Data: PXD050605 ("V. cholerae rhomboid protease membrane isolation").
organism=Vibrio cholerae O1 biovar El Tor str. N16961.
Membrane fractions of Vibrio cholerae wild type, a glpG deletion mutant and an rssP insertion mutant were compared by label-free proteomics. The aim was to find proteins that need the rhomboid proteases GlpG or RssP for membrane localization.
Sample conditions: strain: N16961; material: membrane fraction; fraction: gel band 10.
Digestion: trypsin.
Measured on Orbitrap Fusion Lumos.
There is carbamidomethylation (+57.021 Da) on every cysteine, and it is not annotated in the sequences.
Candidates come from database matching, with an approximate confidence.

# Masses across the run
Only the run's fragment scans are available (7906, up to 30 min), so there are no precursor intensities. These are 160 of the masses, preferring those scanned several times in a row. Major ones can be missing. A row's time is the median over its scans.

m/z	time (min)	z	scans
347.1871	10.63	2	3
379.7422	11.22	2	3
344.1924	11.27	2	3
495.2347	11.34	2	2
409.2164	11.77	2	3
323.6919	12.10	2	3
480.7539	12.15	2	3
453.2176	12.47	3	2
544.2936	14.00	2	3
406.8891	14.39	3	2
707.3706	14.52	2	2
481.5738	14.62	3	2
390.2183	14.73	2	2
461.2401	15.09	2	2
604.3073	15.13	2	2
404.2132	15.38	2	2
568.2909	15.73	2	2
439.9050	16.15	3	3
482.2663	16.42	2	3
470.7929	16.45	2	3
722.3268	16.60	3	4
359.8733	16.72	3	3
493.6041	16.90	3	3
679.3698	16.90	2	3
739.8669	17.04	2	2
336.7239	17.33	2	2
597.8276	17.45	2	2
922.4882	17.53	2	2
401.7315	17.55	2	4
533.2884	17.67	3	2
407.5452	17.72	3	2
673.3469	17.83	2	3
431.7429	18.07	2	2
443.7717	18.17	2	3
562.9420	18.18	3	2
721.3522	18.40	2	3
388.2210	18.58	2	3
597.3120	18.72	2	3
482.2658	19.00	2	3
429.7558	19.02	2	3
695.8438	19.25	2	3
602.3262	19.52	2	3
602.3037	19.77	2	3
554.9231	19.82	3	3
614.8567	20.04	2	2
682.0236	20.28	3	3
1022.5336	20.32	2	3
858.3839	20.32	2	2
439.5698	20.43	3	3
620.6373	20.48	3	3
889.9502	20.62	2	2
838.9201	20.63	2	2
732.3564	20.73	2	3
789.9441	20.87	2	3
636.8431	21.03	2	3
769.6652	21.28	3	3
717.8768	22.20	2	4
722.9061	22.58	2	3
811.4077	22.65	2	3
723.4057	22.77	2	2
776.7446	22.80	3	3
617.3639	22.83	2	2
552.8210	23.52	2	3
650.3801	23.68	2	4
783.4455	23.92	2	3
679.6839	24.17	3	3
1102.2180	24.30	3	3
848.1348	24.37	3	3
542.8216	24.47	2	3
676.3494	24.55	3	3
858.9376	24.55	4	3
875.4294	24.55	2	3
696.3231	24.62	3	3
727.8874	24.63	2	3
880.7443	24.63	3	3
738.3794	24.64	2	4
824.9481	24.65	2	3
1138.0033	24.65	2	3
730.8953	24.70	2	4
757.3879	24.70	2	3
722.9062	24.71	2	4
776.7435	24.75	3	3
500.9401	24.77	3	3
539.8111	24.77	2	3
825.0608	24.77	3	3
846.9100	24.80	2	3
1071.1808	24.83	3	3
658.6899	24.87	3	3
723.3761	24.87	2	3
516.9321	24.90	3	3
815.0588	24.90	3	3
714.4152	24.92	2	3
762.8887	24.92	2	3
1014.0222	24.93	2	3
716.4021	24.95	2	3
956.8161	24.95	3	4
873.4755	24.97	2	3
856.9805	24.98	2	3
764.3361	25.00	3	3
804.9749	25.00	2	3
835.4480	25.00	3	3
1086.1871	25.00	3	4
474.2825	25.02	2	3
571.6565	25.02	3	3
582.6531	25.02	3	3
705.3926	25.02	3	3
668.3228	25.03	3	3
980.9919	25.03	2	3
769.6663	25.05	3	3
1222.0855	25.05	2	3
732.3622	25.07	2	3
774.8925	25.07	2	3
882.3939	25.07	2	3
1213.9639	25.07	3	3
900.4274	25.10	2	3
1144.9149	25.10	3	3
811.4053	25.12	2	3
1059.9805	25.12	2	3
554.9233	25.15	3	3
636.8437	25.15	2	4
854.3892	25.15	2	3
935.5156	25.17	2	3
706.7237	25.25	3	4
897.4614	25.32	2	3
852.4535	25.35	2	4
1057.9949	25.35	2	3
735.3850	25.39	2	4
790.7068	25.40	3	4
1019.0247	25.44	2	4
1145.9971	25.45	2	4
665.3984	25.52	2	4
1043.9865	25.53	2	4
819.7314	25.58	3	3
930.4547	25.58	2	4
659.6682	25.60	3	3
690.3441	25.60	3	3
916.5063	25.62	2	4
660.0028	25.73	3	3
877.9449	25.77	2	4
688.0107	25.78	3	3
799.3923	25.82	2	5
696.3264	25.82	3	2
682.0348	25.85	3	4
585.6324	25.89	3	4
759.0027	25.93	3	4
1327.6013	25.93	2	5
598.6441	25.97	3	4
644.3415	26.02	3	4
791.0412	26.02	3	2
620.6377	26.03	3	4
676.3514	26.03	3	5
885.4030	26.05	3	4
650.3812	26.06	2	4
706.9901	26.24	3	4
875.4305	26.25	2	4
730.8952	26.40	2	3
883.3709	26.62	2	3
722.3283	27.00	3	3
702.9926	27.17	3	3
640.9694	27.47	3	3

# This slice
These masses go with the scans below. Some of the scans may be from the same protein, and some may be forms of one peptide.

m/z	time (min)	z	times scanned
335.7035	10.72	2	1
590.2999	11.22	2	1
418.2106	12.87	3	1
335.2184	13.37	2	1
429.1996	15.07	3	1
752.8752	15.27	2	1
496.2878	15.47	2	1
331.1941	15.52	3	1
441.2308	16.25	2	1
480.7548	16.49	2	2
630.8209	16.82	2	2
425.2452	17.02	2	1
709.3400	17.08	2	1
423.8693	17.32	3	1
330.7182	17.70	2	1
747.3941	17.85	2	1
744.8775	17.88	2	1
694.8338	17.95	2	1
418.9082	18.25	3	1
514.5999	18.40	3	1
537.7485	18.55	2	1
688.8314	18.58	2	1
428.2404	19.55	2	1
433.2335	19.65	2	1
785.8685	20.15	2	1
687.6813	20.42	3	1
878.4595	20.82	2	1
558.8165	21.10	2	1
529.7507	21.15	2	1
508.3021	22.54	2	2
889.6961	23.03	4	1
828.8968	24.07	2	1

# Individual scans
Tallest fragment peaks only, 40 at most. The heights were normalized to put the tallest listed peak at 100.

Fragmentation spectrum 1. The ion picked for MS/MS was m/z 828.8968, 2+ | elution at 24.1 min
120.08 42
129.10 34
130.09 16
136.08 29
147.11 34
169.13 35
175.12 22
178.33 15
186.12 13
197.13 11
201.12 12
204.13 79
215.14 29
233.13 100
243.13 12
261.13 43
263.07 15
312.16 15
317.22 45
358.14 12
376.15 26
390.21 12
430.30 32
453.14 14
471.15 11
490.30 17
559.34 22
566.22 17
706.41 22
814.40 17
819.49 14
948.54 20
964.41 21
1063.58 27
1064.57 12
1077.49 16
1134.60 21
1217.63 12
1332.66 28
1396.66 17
Matched peaks: y1 at 147.11; y2 at 204.13; y3 at 317.22; y4 at 430.30; y5 at 559.34; y6 at 706.41; y7 at 819.49; y8 at 948.54; y9 at 1063.58; y10 at 1134.60; y12 at 1396.66; b2 at 261.13; b3 at 376.15; y1-H2O at 129.10; y1-NH3 at 130.09; y2-H2O at 186.12; y12-CH4SO at 1332.66; b2-CH4SO at 197.13; b3-CH4SO at 312.16; b3-H2O at 358.14; a2 at 233.13; internal EL-CO at 215.14; internal EL at 243.13; internal DM[Oxidation] at 263.07; immonium F at 120.08
Possible sequences:
  M[Oxidation]LDM[Oxidation]ADELFELLGK (0.99)
Protein: DNA damage-inducible gene in SOS regulon, dependent on cyclic AMP and H-NS (VC_2326, Q9KPP0)

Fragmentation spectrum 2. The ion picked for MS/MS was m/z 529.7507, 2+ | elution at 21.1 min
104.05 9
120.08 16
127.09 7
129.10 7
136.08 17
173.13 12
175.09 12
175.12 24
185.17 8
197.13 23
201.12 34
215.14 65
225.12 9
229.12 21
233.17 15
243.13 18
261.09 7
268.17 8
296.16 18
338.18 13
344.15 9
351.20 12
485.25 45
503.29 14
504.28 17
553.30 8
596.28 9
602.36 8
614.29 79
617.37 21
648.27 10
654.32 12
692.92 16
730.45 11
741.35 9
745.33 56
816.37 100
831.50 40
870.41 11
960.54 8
Matched peaks: y1 at 175.12; y2 at 338.18; y3 at 485.25; y4 at 614.29; y5 at 745.33; y6 at 816.37; b2 at 243.13; y4-H2O at 596.28; b2-H2O at 225.12; b3-H2O at 296.16; a2 at 215.14; internal ME at 261.09; immonium M at 104.05; immonium F at 120.08; immonium Y at 136.08
Possible sequences:
  ELAMEFYR (0.99)
Protein: Fatty acid metabolism regulator protein (fadR, Q9KQU8)

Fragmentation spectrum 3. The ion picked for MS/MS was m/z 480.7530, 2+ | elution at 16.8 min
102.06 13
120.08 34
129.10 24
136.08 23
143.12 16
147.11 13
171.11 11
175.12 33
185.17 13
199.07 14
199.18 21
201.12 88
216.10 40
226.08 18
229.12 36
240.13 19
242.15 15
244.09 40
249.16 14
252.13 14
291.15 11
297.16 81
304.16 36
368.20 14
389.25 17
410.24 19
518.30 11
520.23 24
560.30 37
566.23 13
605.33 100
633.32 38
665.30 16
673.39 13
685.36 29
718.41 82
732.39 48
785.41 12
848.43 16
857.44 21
Matched peaks: y1 at 175.12; y2 at 304.16; y4 at 520.23; y5 at 633.32; y6 at 732.39; b2 at 229.12; a2 at 201.12; immonium E at 102.06
Possible sequences:
  DIVLTDER (0.99)
Protein: Chemotaxis protein PomA (VC_0892, Q9KTL0)

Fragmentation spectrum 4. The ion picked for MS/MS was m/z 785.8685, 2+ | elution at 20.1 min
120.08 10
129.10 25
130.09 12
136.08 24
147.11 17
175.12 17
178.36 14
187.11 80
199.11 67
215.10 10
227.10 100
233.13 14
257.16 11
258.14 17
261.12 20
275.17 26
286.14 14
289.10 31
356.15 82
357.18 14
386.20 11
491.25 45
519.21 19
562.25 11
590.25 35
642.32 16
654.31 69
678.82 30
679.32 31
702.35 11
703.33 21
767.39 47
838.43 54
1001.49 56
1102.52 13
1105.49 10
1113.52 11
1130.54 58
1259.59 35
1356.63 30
Matched peaks: y1 at 147.11; y2 at 275.17; y4 at 491.25; y5 at 654.31; y6 at 767.39; y7 at 838.43; y8 at 1001.49; y9 at 1130.54; y10 at 1259.59; y11 at 1356.63; y11(2+) at 678.82; b2 at 215.10; y1-H2O at 129.10; y1-NH3 at 130.09; y2-H2O at 257.16; y2-NH3 at 258.14; y3-H2O at 386.20; a2 at 187.11; internal PE-CO at 199.11; internal PE at 227.10; internal PEE at 356.15; internal PEEY at 519.21; internal PEEYA at 590.25; internal PEEYAI at 703.33; immonium Y at 136.08; y11(2+) iso1 at 679.32
Possible sequences:
  DVPEEYAIYSEQK (0.99)
Protein: serine-type D-Ala-D-Ala carboxypeptidase (FLM02_01315, A0A543ZPY0)

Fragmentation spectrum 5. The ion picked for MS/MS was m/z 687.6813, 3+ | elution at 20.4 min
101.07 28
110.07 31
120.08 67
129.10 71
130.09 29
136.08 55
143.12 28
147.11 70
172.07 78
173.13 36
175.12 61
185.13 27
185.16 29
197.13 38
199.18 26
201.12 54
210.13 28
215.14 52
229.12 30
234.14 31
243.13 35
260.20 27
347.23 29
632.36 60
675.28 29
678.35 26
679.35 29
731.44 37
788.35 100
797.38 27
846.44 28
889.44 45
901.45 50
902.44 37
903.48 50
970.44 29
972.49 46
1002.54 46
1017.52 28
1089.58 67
Matched peaks: y1 at 147.11; y2 at 260.20; y6 at 632.36; y7 at 731.44; y8 at 846.44; y9 at 903.48; y10 at 1017.52; b6 at 675.28; b7 at 788.35; b8 at 901.45; b9 at 972.49; y1-H2O at 129.10; y1-NH3 at 130.09; immonium H at 110.07; immonium Y at 136.08
Possible sequences:
  TTGHYDLIAANGDVTAAEIK via the M+1 peak (0.98)
Protein: ParA family protein (VC_2773, Q9KNG6)

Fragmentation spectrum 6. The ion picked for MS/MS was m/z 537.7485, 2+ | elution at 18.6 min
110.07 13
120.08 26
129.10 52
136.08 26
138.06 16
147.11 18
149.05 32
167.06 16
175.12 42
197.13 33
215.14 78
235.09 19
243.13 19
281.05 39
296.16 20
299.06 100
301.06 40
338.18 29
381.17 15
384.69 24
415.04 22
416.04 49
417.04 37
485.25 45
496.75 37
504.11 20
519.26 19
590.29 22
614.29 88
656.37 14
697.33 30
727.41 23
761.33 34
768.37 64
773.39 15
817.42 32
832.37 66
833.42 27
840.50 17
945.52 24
Relative to scan 2, this peptide measures about 16.00 Da heavier. Recurring here: scan 2's b2, y1, y2, y3 and y4. Shifted by that mass: that scan's y5 to 761.33, y6 to 832.37.
Matched peaks: y1 at 175.12; y2 at 338.18; y3 at 485.25; y4 at 614.29; y5 at 761.33; y5(2+) at 381.17; y6 at 832.37; b2 at 243.13; y5-CH4SO at 697.33; y6-CH4SO at 768.37; b3-H2O at 296.16; a2 at 215.14; immonium F at 120.08; immonium Y at 136.08
Possible sequences:
  ELAM[Oxidation]EFYR (0.99)
Protein: Fatty acid metabolism regulator protein (fadR, Q9KQU8)

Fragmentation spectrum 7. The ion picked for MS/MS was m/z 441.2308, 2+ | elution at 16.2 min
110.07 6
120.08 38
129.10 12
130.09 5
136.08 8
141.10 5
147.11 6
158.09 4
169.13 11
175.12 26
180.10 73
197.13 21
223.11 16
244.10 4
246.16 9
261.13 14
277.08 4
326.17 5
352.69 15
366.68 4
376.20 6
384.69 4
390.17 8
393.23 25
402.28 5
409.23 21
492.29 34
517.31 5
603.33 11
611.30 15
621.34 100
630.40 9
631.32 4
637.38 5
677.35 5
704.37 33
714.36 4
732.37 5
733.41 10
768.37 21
Matched peaks: y1 at 175.12; y2 at 246.16; y3 at 393.23; y4 at 492.29; y5 at 621.34; y6 at 768.37; y6(2+) at 384.69; b2 at 261.13; b3 at 390.17; y1-NH3 at 158.09; y3-NH3 at 376.20; y5-H2O at 603.33; y6-CH4SO at 704.37; y6-CH4SO(2+) at 352.69; b2-CH4SO at 197.13; b3-CH4SO at 326.17; prec-CH4SO(2+) at 409.23; internal M[Oxidation]E at 277.08; immonium F at 120.08
Possible sequences:
  LM[Oxidation]EVFAR (0.99)
Protein: ParA family protein (VC_2773, Q9KNG6)

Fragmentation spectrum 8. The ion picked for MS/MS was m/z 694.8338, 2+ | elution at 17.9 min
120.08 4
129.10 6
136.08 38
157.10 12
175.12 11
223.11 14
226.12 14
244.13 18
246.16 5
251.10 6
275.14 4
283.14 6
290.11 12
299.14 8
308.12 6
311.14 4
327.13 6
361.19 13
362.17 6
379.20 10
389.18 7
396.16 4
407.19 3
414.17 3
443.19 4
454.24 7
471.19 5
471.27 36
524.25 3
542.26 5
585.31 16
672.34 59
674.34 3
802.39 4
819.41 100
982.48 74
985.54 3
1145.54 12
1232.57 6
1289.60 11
Matched peaks: y1 at 175.12; y2 at 246.16; y4 at 471.27; y5 at 585.31; y6 at 672.34; y7 at 819.41; y8 at 982.48; y9 at 1145.54; y10 at 1232.57; y11 at 1289.60; b2 at 157.10; b3 at 244.13; b4 at 407.19; y4-NH3 at 454.24; y7-NH3 at 802.39; b3-H2O at 226.12; b4-H2O at 389.18; a2 at 129.10; a4 at 379.20; internal SY-CO at 223.11; internal SY at 251.10; internal YF-CO at 283.14; internal GSY-H2O at 290.11; internal YY-CO at 299.14; internal GSY at 308.12; internal YF at 311.14; internal YY at 327.13; internal SYY-H2O at 396.16; internal SYY at 414.17; internal GSYY at 471.19; immonium F at 120.08; immonium Y at 136.08
Possible sequences:
  VGSYYFSNPQAR (0.99)
Protein: Fatty acid metabolism regulator protein (fadR, Q9KQU8)

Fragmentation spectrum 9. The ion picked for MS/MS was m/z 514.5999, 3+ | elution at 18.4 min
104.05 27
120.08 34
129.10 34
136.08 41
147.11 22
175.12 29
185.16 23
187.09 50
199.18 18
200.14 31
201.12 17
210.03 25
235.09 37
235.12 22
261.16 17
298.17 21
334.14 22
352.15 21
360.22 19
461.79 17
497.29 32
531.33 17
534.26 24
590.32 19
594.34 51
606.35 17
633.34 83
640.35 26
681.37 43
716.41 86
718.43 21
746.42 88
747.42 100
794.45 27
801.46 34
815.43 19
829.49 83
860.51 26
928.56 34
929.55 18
Matched peaks: y1 at 175.12; y4 at 531.33; y6 at 716.41; y7 at 829.49; y8 at 928.56; y11(2+) at 640.35; a2 at 235.09; internal TSY-H2O at 334.14; internal TSY at 352.15; immonium M at 104.05; immonium Y at 136.08
Possible sequences:
  MMTSYVIGQEVKR (0.99)
Protein: serine-type D-Ala-D-Ala carboxypeptidase (FLM02_01315, A0A543ZPY0)
Probably mixed in: ERFTVLISPHVNK/3 at m/z 513.96, with y1 at 147.11; y2 at 261.16; y3 at 360.22; y4 at 497.29; b4 at 534.26; y5 at 594.34; b5 at 633.34; y6 at 681.37; b6 at 746.42; y7 at 794.45

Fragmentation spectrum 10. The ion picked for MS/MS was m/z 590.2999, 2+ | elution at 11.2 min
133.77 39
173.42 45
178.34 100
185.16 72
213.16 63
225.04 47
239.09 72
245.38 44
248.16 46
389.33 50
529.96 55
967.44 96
Matched peaks: y2 at 248.16; y8 at 967.44; b2 at 213.16; a2 at 185.16
Possible sequences:
  VLAEKEM[Oxidation]DTK (0.60)
Protein: serine-type D-Ala-D-Ala carboxypeptidase (FLM02_01315, A0A543ZPY0), if the peptide is right

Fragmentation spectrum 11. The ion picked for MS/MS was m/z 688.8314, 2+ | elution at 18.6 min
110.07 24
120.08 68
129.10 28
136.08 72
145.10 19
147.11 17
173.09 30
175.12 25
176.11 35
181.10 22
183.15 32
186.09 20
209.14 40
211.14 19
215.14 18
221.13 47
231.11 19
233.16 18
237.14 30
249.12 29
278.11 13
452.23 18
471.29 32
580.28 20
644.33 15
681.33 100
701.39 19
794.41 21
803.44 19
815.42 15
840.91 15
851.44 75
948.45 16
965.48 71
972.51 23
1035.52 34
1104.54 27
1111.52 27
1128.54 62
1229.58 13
Matched peaks: y1 at 175.12; y3 at 452.23; y4 at 580.28; y5 at 681.33; y6 at 794.41; y7 at 851.44; y8 at 965.48; y9 at 1128.54; y10 at 1229.58; b2 at 249.12; y8-NH3 at 948.45; y9-NH3 at 1111.52; b2-H2O at 231.11; a2 at 221.13; internal IT at 215.14; internal YN at 278.11; immonium F at 120.08; immonium Y at 136.08
Possible sequences:
  FTYNGITQYNR (0.99)
Protein: serine-type D-Ala-D-Ala carboxypeptidase (FLM02_01315, A0A543ZPY0)

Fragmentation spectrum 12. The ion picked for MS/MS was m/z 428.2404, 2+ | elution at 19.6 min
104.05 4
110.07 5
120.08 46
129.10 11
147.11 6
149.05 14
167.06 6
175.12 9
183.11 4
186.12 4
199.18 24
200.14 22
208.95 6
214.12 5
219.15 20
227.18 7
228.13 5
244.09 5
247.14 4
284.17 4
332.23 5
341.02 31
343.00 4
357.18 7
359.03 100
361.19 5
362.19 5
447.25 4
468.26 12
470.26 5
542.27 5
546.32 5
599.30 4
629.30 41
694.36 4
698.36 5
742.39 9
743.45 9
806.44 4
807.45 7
Matched peaks: y1 at 175.12; y4 at 542.27; y5 at 629.30; y6 at 742.39; b2 at 227.18; y3-NH3 at 362.19; a2 at 199.18; immonium F at 120.08
Possible sequences:
  LLSYGFR (0.99)
Protein: serine-type D-Ala-D-Ala carboxypeptidase (FLM02_01315, A0A543ZPY0)
Probably mixed in: FVNILM[Oxidation]VDGKK/3 at m/z 427.24, with y1 at 147.11; b2 at 247.14; y3 at 332.23; b3 at 361.19; y4 at 447.25; y5 at 546.32; y7 at 806.44

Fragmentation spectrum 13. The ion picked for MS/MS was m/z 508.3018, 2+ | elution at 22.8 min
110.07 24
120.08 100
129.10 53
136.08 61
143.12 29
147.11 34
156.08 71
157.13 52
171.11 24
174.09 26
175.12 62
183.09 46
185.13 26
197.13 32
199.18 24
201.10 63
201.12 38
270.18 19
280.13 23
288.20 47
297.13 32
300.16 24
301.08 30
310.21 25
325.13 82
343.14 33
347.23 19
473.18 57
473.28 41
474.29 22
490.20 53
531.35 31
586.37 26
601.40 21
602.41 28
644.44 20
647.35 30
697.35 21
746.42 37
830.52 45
Matched peaks: y1 at 175.12; y2 at 288.20; y5 at 647.35; y6 at 746.42; b2 at 171.11; b3 at 270.18; a2 at 143.12
Possible sequences:
  GLVVLMDIR (0.80)
Protein: Probable GTP-binding protein EngB (engB, Q9KVN0), if the peptide is right

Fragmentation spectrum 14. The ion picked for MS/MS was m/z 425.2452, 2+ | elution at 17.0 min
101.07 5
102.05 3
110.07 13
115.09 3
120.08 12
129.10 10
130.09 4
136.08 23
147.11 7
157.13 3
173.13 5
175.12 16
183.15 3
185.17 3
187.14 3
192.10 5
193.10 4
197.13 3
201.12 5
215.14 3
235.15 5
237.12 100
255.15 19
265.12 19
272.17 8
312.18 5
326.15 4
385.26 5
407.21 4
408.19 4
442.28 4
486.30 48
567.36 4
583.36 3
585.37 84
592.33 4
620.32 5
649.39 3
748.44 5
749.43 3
Matched peaks: y1 at 175.12; y2 at 272.17; y3 at 385.26; y4 at 486.30; y5 at 585.37; y6 at 748.44; b2 at 265.12; y2-NH3 at 255.15; y4-NH3(2+) at 235.15; y5-H2O at 567.36; a2 at 237.12; internal VT-CO at 173.13; internal TL-CO at 187.14; internal TL-H2O at 197.13; internal VT at 201.12; internal TL at 215.14; immonium Y at 136.08
Possible sequences:
  TYVTLPR (0.99)
Protein: serine-type D-Ala-D-Ala carboxypeptidase (FLM02_01315, A0A543ZPY0)

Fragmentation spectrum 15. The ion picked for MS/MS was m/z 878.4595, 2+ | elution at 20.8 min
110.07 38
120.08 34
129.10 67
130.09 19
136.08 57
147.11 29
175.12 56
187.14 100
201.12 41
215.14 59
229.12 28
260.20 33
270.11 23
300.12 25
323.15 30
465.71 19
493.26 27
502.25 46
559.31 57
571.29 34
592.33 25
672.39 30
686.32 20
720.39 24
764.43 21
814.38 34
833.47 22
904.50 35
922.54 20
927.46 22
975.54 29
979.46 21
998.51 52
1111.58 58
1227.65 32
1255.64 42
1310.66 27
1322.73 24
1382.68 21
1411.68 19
Matched peaks: y1 at 175.12; y5 at 571.29; y6 at 686.32; y7 at 814.38; y8 at 927.46; y9 at 998.51; y10 at 1111.58; y13 at 1382.68
Possible sequences:
  LIM[Oxidation]DGVLAIQDGQNPR (0.99)
Protein: Chemotaxis protein PomA (VC_0892, Q9KTL0)

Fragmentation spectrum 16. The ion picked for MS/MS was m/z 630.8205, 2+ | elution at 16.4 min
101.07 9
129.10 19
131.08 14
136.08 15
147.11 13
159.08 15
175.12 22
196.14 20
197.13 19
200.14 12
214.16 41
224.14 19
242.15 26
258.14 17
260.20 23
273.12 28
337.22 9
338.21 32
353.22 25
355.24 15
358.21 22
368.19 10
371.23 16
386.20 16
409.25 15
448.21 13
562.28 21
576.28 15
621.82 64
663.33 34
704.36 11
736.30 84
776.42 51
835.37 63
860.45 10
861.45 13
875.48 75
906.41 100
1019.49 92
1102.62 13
Matched peaks: y1 at 175.12; y4 at 448.21; y5 at 576.28; y6 at 736.30; y7 at 835.37; y8 at 906.41; y9 at 1019.49; b2 at 242.15; b3 at 355.24; b2-H2O at 224.14; b3-H2O at 337.22; b3-NH3 at 338.21; b4-NH3 at 409.25; a1 at 101.07; a2 at 214.16; prec-H2O(2+) at 621.82
Possible sequences:
  QLLAVCQSGER (0.99)
Protein: Fatty acid metabolism regulator protein (fadR, Q9KQU8)
Probably mixed in: SAGGIVLTGSAAEK/2 at m/z 630.84, with y1 at 147.11; b2 at 159.08; b4 at 273.12; b5 at 386.20; y6 at 562.28; y7 at 663.33; y8 at 776.42; y9 at 875.48; y12 at 1102.62

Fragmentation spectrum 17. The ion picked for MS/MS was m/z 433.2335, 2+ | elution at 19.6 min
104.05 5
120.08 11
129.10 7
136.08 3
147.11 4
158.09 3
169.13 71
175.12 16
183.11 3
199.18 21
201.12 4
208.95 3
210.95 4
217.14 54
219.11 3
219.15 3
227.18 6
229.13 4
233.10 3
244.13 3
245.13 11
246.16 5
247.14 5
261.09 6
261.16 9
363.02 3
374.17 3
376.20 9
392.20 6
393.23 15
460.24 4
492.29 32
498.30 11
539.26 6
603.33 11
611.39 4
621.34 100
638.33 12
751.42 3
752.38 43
Against scan 7, the neutral mass is about 15.99 Da lighter. Recurring here: that scan's y1, y2, y3, y4 and y5. Moved by the same mass: that scan's b2 to 245.13, b3 to 374.17, y6 to 752.38.
Matched peaks: y1 at 175.12; y2 at 246.16; y3 at 393.23; y4 at 492.29; y5 at 621.34; y6 at 752.38; b2 at 245.13; b3 at 374.17; y1-NH3 at 158.09; y2-NH3 at 229.13; y3-NH3 at 376.20; y5-H2O at 603.33; a2 at 217.14; internal FA at 219.11; internal VF-CO at 219.15; internal ME-CO at 233.10; internal VF at 247.14; internal ME at 261.09; immonium M at 104.05; immonium F at 120.08
Possible sequences:
  LMEVFAR (0.99)
Protein: ParA family protein (VC_2773, Q9KNG6)

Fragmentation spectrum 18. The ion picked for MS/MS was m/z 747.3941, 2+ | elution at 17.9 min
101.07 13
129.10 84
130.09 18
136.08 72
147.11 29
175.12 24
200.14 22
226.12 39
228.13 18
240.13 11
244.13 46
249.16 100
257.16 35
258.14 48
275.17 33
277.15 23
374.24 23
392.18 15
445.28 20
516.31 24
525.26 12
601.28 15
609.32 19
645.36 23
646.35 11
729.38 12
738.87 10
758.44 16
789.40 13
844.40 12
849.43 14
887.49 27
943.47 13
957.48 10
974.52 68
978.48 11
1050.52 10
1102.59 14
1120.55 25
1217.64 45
Matched peaks: y1 at 147.11; y2 at 275.17; y3 at 374.24; y4 at 445.28; y5 at 516.31; y6 at 645.36; y7 at 758.44; y8 at 887.49; y9 at 974.52; y11 at 1217.64; y11(2+) at 609.32; b2 at 277.15; b3 at 392.18; b7 at 849.43; b8 at 978.48; b9(2+) at 525.26; b10 at 1120.55; y1-H2O at 129.10; y1-NH3 at 130.09; y2-H2O at 257.16; y2-NH3 at 258.14; y9-NH3 at 957.48; a2 at 249.16; prec-NH3(2+) at 738.87; internal VQ-CO at 200.14; internal VQ at 228.13; internal DK at 244.13; immonium Q at 101.07; immonium Y at 136.08
Possible sequences:
  YIDKSEIEAAVQK (0.99)
Protein: Macrodomain Ter protein (matP, Q9KS02)

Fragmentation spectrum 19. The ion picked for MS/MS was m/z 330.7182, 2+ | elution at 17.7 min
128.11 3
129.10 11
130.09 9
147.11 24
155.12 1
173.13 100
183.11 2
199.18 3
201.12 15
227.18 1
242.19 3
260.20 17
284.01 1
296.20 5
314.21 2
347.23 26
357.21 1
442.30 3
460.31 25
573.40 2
Matched peaks: none made
Possible sequences: unidentified

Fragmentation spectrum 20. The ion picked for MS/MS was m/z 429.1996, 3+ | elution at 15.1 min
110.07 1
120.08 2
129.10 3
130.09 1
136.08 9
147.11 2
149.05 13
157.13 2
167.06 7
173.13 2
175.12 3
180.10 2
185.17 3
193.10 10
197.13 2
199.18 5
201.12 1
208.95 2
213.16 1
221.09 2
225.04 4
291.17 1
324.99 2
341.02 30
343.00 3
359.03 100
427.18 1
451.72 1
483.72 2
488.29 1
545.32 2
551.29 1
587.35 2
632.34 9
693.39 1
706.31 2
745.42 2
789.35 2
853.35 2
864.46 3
Matched peaks: y1 at 147.11; y3 at 291.17; y6 at 706.31; y7 at 853.35; y7(2+) at 427.18; y8(2+) at 483.72; b2 at 221.09; y1-H2O at 129.10; y1-NH3 at 130.09; y7-CH4SO at 789.35; y8-CH4SO(2+) at 451.72; a2 at 193.10; immonium H at 110.07; immonium Y at 136.08
Possible sequences:
  GYVLM[Oxidation]DYHSGK (0.90)
Protein: serine-type D-Ala-D-Ala carboxypeptidase (FLM02_01315, A0A543ZPY0)

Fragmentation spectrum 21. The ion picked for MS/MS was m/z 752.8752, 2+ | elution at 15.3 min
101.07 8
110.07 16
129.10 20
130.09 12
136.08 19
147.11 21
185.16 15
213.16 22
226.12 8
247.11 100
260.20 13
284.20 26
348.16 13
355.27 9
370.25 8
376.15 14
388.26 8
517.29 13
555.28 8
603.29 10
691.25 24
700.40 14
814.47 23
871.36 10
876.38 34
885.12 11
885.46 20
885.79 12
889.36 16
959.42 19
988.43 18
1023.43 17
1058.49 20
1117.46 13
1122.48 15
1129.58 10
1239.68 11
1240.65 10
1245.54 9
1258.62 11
Matched peaks: y5 at 603.29; y8 at 876.38; y9 at 1023.43; y10 at 1122.48; b2 at 213.16; b3 at 284.20; y9-CH4SO at 959.42; y10-CH4SO at 1058.49; a2 at 185.16
Possible sequences:
  LVAVVM[Oxidation]GTDNENAR (0.90)
Protein: serine-type D-Ala-D-Ala carboxypeptidase (FLM02_01315, A0A543ZPY0)

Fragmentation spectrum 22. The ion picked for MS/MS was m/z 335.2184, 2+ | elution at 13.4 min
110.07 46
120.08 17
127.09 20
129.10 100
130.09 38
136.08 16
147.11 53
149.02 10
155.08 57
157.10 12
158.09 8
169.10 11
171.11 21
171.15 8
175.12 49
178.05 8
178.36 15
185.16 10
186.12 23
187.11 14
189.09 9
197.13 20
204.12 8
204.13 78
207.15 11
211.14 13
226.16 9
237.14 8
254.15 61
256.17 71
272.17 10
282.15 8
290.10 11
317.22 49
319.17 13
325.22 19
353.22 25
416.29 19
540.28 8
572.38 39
Matched peaks: none made
Possible sequences: no reliable match

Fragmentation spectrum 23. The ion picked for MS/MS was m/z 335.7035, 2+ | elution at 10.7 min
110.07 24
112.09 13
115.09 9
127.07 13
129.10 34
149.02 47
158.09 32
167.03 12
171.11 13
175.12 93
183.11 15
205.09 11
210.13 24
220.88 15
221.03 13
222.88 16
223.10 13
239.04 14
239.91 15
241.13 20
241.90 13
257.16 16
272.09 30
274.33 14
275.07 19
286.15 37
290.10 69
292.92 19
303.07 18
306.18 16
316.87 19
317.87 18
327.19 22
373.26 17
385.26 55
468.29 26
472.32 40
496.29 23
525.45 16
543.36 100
Matched peaks: none made
Possible sequences: not identified

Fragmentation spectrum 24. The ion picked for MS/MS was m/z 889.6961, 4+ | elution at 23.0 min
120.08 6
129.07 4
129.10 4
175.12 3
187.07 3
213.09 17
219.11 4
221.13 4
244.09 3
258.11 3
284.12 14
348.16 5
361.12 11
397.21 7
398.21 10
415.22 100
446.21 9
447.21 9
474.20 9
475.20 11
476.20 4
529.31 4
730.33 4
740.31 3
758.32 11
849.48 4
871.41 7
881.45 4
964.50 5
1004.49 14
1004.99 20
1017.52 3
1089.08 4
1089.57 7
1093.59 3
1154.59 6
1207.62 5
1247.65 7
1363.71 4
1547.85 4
Matched peaks: y1 at 175.12; y7 at 849.48; y8 at 964.50; y10 at 1207.62; y12 at 1363.71; y14 at 1547.85; y20(2+) at 1089.08; y21(2+) at 1154.59; y22(2+) at 1247.65; y27(3+) at 1017.52; b2 at 129.07; b3 at 258.11; immonium F at 120.08
Possible sequences:
  AGETFVNETIWMGDKDTIALGVDKDTYVTLPR (0.90)
Protein: serine-type D-Ala-D-Ala carboxypeptidase (FLM02_01315, A0A543ZPY0)

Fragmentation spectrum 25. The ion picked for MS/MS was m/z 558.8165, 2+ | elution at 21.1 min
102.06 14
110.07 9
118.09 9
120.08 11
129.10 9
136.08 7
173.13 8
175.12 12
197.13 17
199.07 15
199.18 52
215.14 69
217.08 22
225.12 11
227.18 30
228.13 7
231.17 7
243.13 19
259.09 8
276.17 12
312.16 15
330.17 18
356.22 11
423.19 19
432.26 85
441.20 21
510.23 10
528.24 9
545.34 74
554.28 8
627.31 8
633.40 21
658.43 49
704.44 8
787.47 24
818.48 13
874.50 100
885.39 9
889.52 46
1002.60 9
Matched peaks: y1 at 175.12; y2 at 276.17; y4 at 432.26; y5 at 545.34; y6 at 658.43; y7 at 787.47; y8 at 874.50; b2 at 243.13; b3 at 330.17; b2-H2O at 225.12; b3-H2O at 312.16; b4-H2O at 441.20; b5-H2O at 554.28; a1 at 102.06; a2 at 215.14; internal SE-H2O at 199.07; internal LI-CO at 199.18; internal SE at 217.08; internal LI at 227.18; internal ELI at 356.22
Possible sequences:
  ELSELIGVTR (0.99)
Protein: Fatty acid metabolism regulator protein (fadR, Q9KQU8)

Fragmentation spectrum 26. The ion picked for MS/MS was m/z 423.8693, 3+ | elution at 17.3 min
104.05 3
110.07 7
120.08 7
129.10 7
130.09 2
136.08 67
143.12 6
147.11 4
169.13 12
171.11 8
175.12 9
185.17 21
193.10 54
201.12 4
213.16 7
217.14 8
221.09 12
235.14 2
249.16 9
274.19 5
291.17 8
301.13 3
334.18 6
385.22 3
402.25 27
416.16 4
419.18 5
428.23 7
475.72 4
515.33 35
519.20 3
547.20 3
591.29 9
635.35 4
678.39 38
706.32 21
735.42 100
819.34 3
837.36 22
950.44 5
Against scan 20, the neutral mass is about 15.99 Da lighter. The peaks in common include that scan's b2, y1, y3 and y6. Moved by the same mass, divided by the ion's charge: that scan's y7 to 837.36, y7(2+) to 419.18, y8(2+) to 475.72.
Matched peaks: y1 at 147.11; y3 at 291.17; y4 at 428.23; y5 at 591.29; y6 at 706.32; y7 at 837.36; y7(2+) at 419.18; y8 at 950.44; y8(2+) at 475.72; b2 at 221.09; y1-H2O at 129.10; y1-NH3 at 130.09; y7-H2O at 819.34; a2 at 193.10; internal VL-CO at 185.17; internal VL at 213.16; internal YH at 301.13; internal DYH at 416.16; internal MDYH at 547.20; immonium M at 104.05; immonium H at 110.07; immonium Y at 136.08
Possible sequences:
  GYVLMDYHSGK (0.99)
Protein: serine-type D-Ala-D-Ala carboxypeptidase (FLM02_01315, A0A543ZPY0)
Probably mixed in: LGYIQVR/2 at m/z 424.75, with b2 at 171.11; y1 at 175.12; y2 at 274.19; b3 at 334.18; y3 at 402.25; y4 at 515.33; y5 at 678.39; y6 at 735.42

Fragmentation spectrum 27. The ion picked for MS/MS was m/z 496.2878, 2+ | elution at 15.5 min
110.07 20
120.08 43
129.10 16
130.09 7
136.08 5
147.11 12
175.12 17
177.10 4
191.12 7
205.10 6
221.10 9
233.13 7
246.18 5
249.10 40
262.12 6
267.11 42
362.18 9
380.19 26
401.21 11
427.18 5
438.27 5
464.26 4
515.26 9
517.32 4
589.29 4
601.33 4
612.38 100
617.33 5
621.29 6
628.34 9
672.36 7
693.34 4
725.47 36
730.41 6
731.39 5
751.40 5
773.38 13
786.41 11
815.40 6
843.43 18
Matched peaks: y1 at 175.12; y5 at 612.38; y6 at 725.47; b2 at 267.11; b3 at 380.19; b2-H2O at 249.10; b3-H2O at 362.18; internal LPQV at 438.27; immonium H at 110.07
Possible sequences:
  EHLPQVIR (0.90)
Protein: Fatty acid metabolism regulator protein (fadR, Q9KQU8)
Probably mixed in: FGGTLNPER/2 at m/z 495.75, with b2 at 205.10; b3 at 262.12; y3 at 401.21; y4 at 515.26; y5 at 628.34; y7 at 786.41; y8 at 843.43

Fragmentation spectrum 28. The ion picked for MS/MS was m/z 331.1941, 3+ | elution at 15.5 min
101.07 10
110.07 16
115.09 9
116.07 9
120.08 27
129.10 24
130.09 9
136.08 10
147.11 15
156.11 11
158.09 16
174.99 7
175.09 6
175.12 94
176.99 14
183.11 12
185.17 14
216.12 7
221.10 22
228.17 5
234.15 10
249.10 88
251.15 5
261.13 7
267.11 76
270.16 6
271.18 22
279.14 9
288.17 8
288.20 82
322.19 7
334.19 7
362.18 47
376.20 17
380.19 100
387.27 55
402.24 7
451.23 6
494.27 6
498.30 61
Same neutral mass as scan 27, in a different charge state and at about the same time. The peaks in common include that scan's b2, b3 and y1.
Matched peaks: y1 at 175.12; y2 at 288.20; y3 at 387.27; b2 at 267.11; b3 at 380.19; y1-NH3 at 158.09; y2-NH3 at 271.18; y4-NH3 at 498.30; b2-H2O at 249.10; b3-H2O at 362.18; internal HL at 251.15; immonium Q at 101.07; immonium H at 110.07
Possible sequences:
  EHLPQVIR (0.98)
Protein: Fatty acid metabolism regulator protein (fadR, Q9KQU8)

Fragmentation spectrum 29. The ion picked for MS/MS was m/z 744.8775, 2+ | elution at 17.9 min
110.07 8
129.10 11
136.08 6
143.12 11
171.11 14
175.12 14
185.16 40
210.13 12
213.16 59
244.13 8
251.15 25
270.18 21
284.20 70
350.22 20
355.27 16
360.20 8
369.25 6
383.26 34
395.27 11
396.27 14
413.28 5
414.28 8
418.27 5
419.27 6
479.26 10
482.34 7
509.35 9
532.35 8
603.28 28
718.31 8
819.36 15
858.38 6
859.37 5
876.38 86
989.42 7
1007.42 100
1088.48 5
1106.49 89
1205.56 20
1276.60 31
Compared with scan 21, this peptide measures about 16.00 Da lighter. Shared peaks include scan 21's b2, b3, y5 and y8. Moved by the same mass: that scan's y9 to 1007.42, y10 to 1106.49.
Matched peaks: y1 at 175.12; y3 at 360.20; y5 at 603.28; y6 at 718.31; y7 at 819.36; y8 at 876.38; y9 at 1007.42; y10 at 1106.49; y11 at 1205.56; y12 at 1276.60; b2 at 213.16; b3 at 284.20; b4 at 383.26; b5 at 482.34; y8-H2O at 858.38; y10-H2O at 1088.48; a2 at 185.16; a4 at 355.27; internal VA-CO at 143.12; internal VA at 171.11; internal VAV at 270.18; internal VAVV at 369.25
Possible sequences:
  LVAVVMGTDNENAR (0.99)
Protein: serine-type D-Ala-D-Ala carboxypeptidase (FLM02_01315, A0A543ZPY0)

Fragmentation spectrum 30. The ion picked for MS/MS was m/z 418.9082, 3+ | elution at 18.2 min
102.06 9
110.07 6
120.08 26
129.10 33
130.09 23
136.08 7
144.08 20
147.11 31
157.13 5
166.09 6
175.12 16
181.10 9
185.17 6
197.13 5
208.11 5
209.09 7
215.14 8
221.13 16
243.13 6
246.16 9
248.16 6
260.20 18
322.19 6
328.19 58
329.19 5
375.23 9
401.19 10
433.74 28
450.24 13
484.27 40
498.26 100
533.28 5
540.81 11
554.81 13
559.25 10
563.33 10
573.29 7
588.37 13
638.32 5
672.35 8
Matched peaks: none made
Possible sequences: unassigned

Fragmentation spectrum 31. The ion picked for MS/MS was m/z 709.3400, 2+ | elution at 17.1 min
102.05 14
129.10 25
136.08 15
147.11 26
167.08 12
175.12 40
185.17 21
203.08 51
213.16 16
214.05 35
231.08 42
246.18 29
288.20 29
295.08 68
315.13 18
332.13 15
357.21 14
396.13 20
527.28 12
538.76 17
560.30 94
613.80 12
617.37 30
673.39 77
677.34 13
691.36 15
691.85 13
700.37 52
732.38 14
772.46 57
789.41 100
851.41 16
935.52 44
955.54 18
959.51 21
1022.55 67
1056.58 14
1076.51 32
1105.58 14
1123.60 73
Matched peaks: y1 at 147.11; y2 at 246.18; y5 at 560.30; y6 at 673.39; y7 at 772.46; y8 at 935.52; y9 at 1022.55; y10 at 1123.60; b2 at 295.08; b3 at 396.13; y1-H2O at 129.10; y3-H2O at 357.21; y10-H2O at 1105.58; b2-CH4SO at 231.08; b3-CH4SO at 332.13; prec-CH4SO(2+) at 677.34; internal VI-CO at 185.17; internal VI at 213.16; internal GQE at 315.13; immonium E at 102.05; immonium Y at 136.08
Possible sequences:
  M[Oxidation]M[Oxidation]TSYVIGQEVK (0.99)
Protein: serine-type D-Ala-D-Ala carboxypeptidase (FLM02_01315, A0A543ZPY0)

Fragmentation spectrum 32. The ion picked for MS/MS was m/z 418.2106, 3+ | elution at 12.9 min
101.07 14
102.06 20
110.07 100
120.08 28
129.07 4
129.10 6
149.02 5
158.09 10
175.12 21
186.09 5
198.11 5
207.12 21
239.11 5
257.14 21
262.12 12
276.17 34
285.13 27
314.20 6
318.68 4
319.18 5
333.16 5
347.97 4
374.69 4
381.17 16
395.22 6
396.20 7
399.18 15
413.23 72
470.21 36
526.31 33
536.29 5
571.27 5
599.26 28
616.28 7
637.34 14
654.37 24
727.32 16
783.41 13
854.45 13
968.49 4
Matched peaks: y1 at 175.12; y2 at 276.17; y3 at 413.23; y3(2+) at 207.12; y4 at 526.31; y5 at 654.37; y6 at 783.41; y7 at 854.45; y8 at 968.49; b2 at 285.13; b3 at 399.18; b4 at 470.21; b5 at 599.26; b6 at 727.32; y1-NH3 at 158.09; y3-H2O at 395.22; y3-NH3 at 396.20; y3-H2O(2+) at 198.11; y5-NH3 at 637.34; y5-H2O(2+) at 318.68; y5-NH3(2+) at 319.18; b3-H2O at 381.17; a2 at 257.14; a5 at 571.27; internal NA at 186.09; internal HT at 239.11; internal FN at 262.12; internal FNA at 333.16; immonium Q at 101.07; immonium E at 102.06; immonium H at 110.07; immonium F at 120.08
Possible sequences:
  HFNAEQIHTR (0.99)
Protein: Macrodomain Ter protein (matP, Q9KS02)

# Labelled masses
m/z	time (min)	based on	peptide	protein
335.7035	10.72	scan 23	unassigned	-
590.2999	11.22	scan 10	VLAEKEM[Oxidation]DTK (uncertain)	serine-type D-Ala-D-Ala carboxypeptidase (A0A543ZPY0), if the peptide is right
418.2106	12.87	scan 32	HFNAEQIHTR	matP
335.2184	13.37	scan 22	unassigned	-
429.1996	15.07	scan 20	GYVLM[Oxidation]DYHSGK	serine-type D-Ala-D-Ala carboxypeptidase (A0A543ZPY0)
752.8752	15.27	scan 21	LVAVVM[Oxidation]GTDNENAR	serine-type D-Ala-D-Ala carboxypeptidase (A0A543ZPY0)
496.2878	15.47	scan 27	EHLPQVIR	fadR
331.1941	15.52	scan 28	EHLPQVIR	fadR
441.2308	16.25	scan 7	LM[Oxidation]EVFAR	ParA family protein (Q9KNG6)
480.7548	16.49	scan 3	DIVLTDER	Chemotaxis protein PomA (Q9KTL0)
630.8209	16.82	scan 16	QLLAVCQSGER	fadR
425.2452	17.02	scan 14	TYVTLPR	serine-type D-Ala-D-Ala carboxypeptidase (A0A543ZPY0)
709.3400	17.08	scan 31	M[Oxidation]M[Oxidation]TSYVIGQEVK	serine-type D-Ala-D-Ala carboxypeptidase (A0A543ZPY0)
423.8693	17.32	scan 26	GYVLMDYHSGK	serine-type D-Ala-D-Ala carboxypeptidase (A0A543ZPY0)
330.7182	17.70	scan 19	unassigned	-
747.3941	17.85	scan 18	YIDKSEIEAAVQK	matP
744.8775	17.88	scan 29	LVAVVMGTDNENAR	serine-type D-Ala-D-Ala carboxypeptidase (A0A543ZPY0)
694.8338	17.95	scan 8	VGSYYFSNPQAR	fadR
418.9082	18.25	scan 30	unassigned	-
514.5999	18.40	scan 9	MMTSYVIGQEVKR	serine-type D-Ala-D-Ala carboxypeptidase (A0A543ZPY0)
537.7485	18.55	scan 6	ELAM[Oxidation]EFYR	fadR
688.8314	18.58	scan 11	FTYNGITQYNR	serine-type D-Ala-D-Ala carboxypeptidase (A0A543ZPY0)
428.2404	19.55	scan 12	LLSYGFR	serine-type D-Ala-D-Ala carboxypeptidase (A0A543ZPY0)
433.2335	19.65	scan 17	LMEVFAR	ParA family protein (Q9KNG6)
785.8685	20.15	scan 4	DVPEEYAIYSEQK	serine-type D-Ala-D-Ala carboxypeptidase (A0A543ZPY0)
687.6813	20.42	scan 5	TTGHYDLIAANGDVTAAEIK via the M+1 peak	ParA family protein (Q9KNG6)
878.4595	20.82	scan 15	LIM[Oxidation]DGVLAIQDGQNPR	Chemotaxis protein PomA (Q9KTL0)
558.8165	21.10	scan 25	ELSELIGVTR	fadR
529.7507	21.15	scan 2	ELAMEFYR	fadR
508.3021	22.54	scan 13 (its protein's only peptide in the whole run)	GLVVLMDIR (uncertain)	engB, if the peptide is right (rests on one peptide)
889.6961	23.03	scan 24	AGETFVNETIWMGDKDTIALGVDKDTYVTLPR	serine-type D-Ala-D-Ala carboxypeptidase (A0A543ZPY0)
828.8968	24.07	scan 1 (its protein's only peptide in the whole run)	M[Oxidation]LDM[Oxidation]ADELFELLGK	DNA damage-inducible gene in SOS regulon, dependent on cyclic AMP and H-NS (Q9KPP0) (rests on one peptide)

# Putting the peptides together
- Scans 2, 6, 8, 16, 25, 27 and 28: 5 peptides of Fatty acid metabolism regulator protein (fadR, Q9KQU8). These scans cover residues 36-45 and 215-253 of its 279 residues.
- Scans 3 and 15: 2 peptides of Chemotaxis protein PomA (VC_0892, Q9KTL0). These scans cover residues 128-135 and 217-232 of its 254 residues.
- Scans 4, 9, 11, 12, 14, 20, 21, 24, 26, 29 and 31: 9 peptides of serine-type D-Ala-D-Ala carboxypeptidase (FLM02_01315, A0A543ZPY0). These scans cover residues 41-51, 70-82, 194-217, 254-267, 274-280 and 290-321 of its 391 residues. Scan 10 may belong here too.
- Scans 5, 7 and 17: 2 peptides of ParA family protein (VC_2773, Q9KNG6). These scans cover residues 78-104 of its 257 residues.
- Scans 18 and 32: 2 peptides of Macrodomain Ter protein (matP, Q9KS02). These scans cover residues 31-43 and 81-90 of its 149 residues.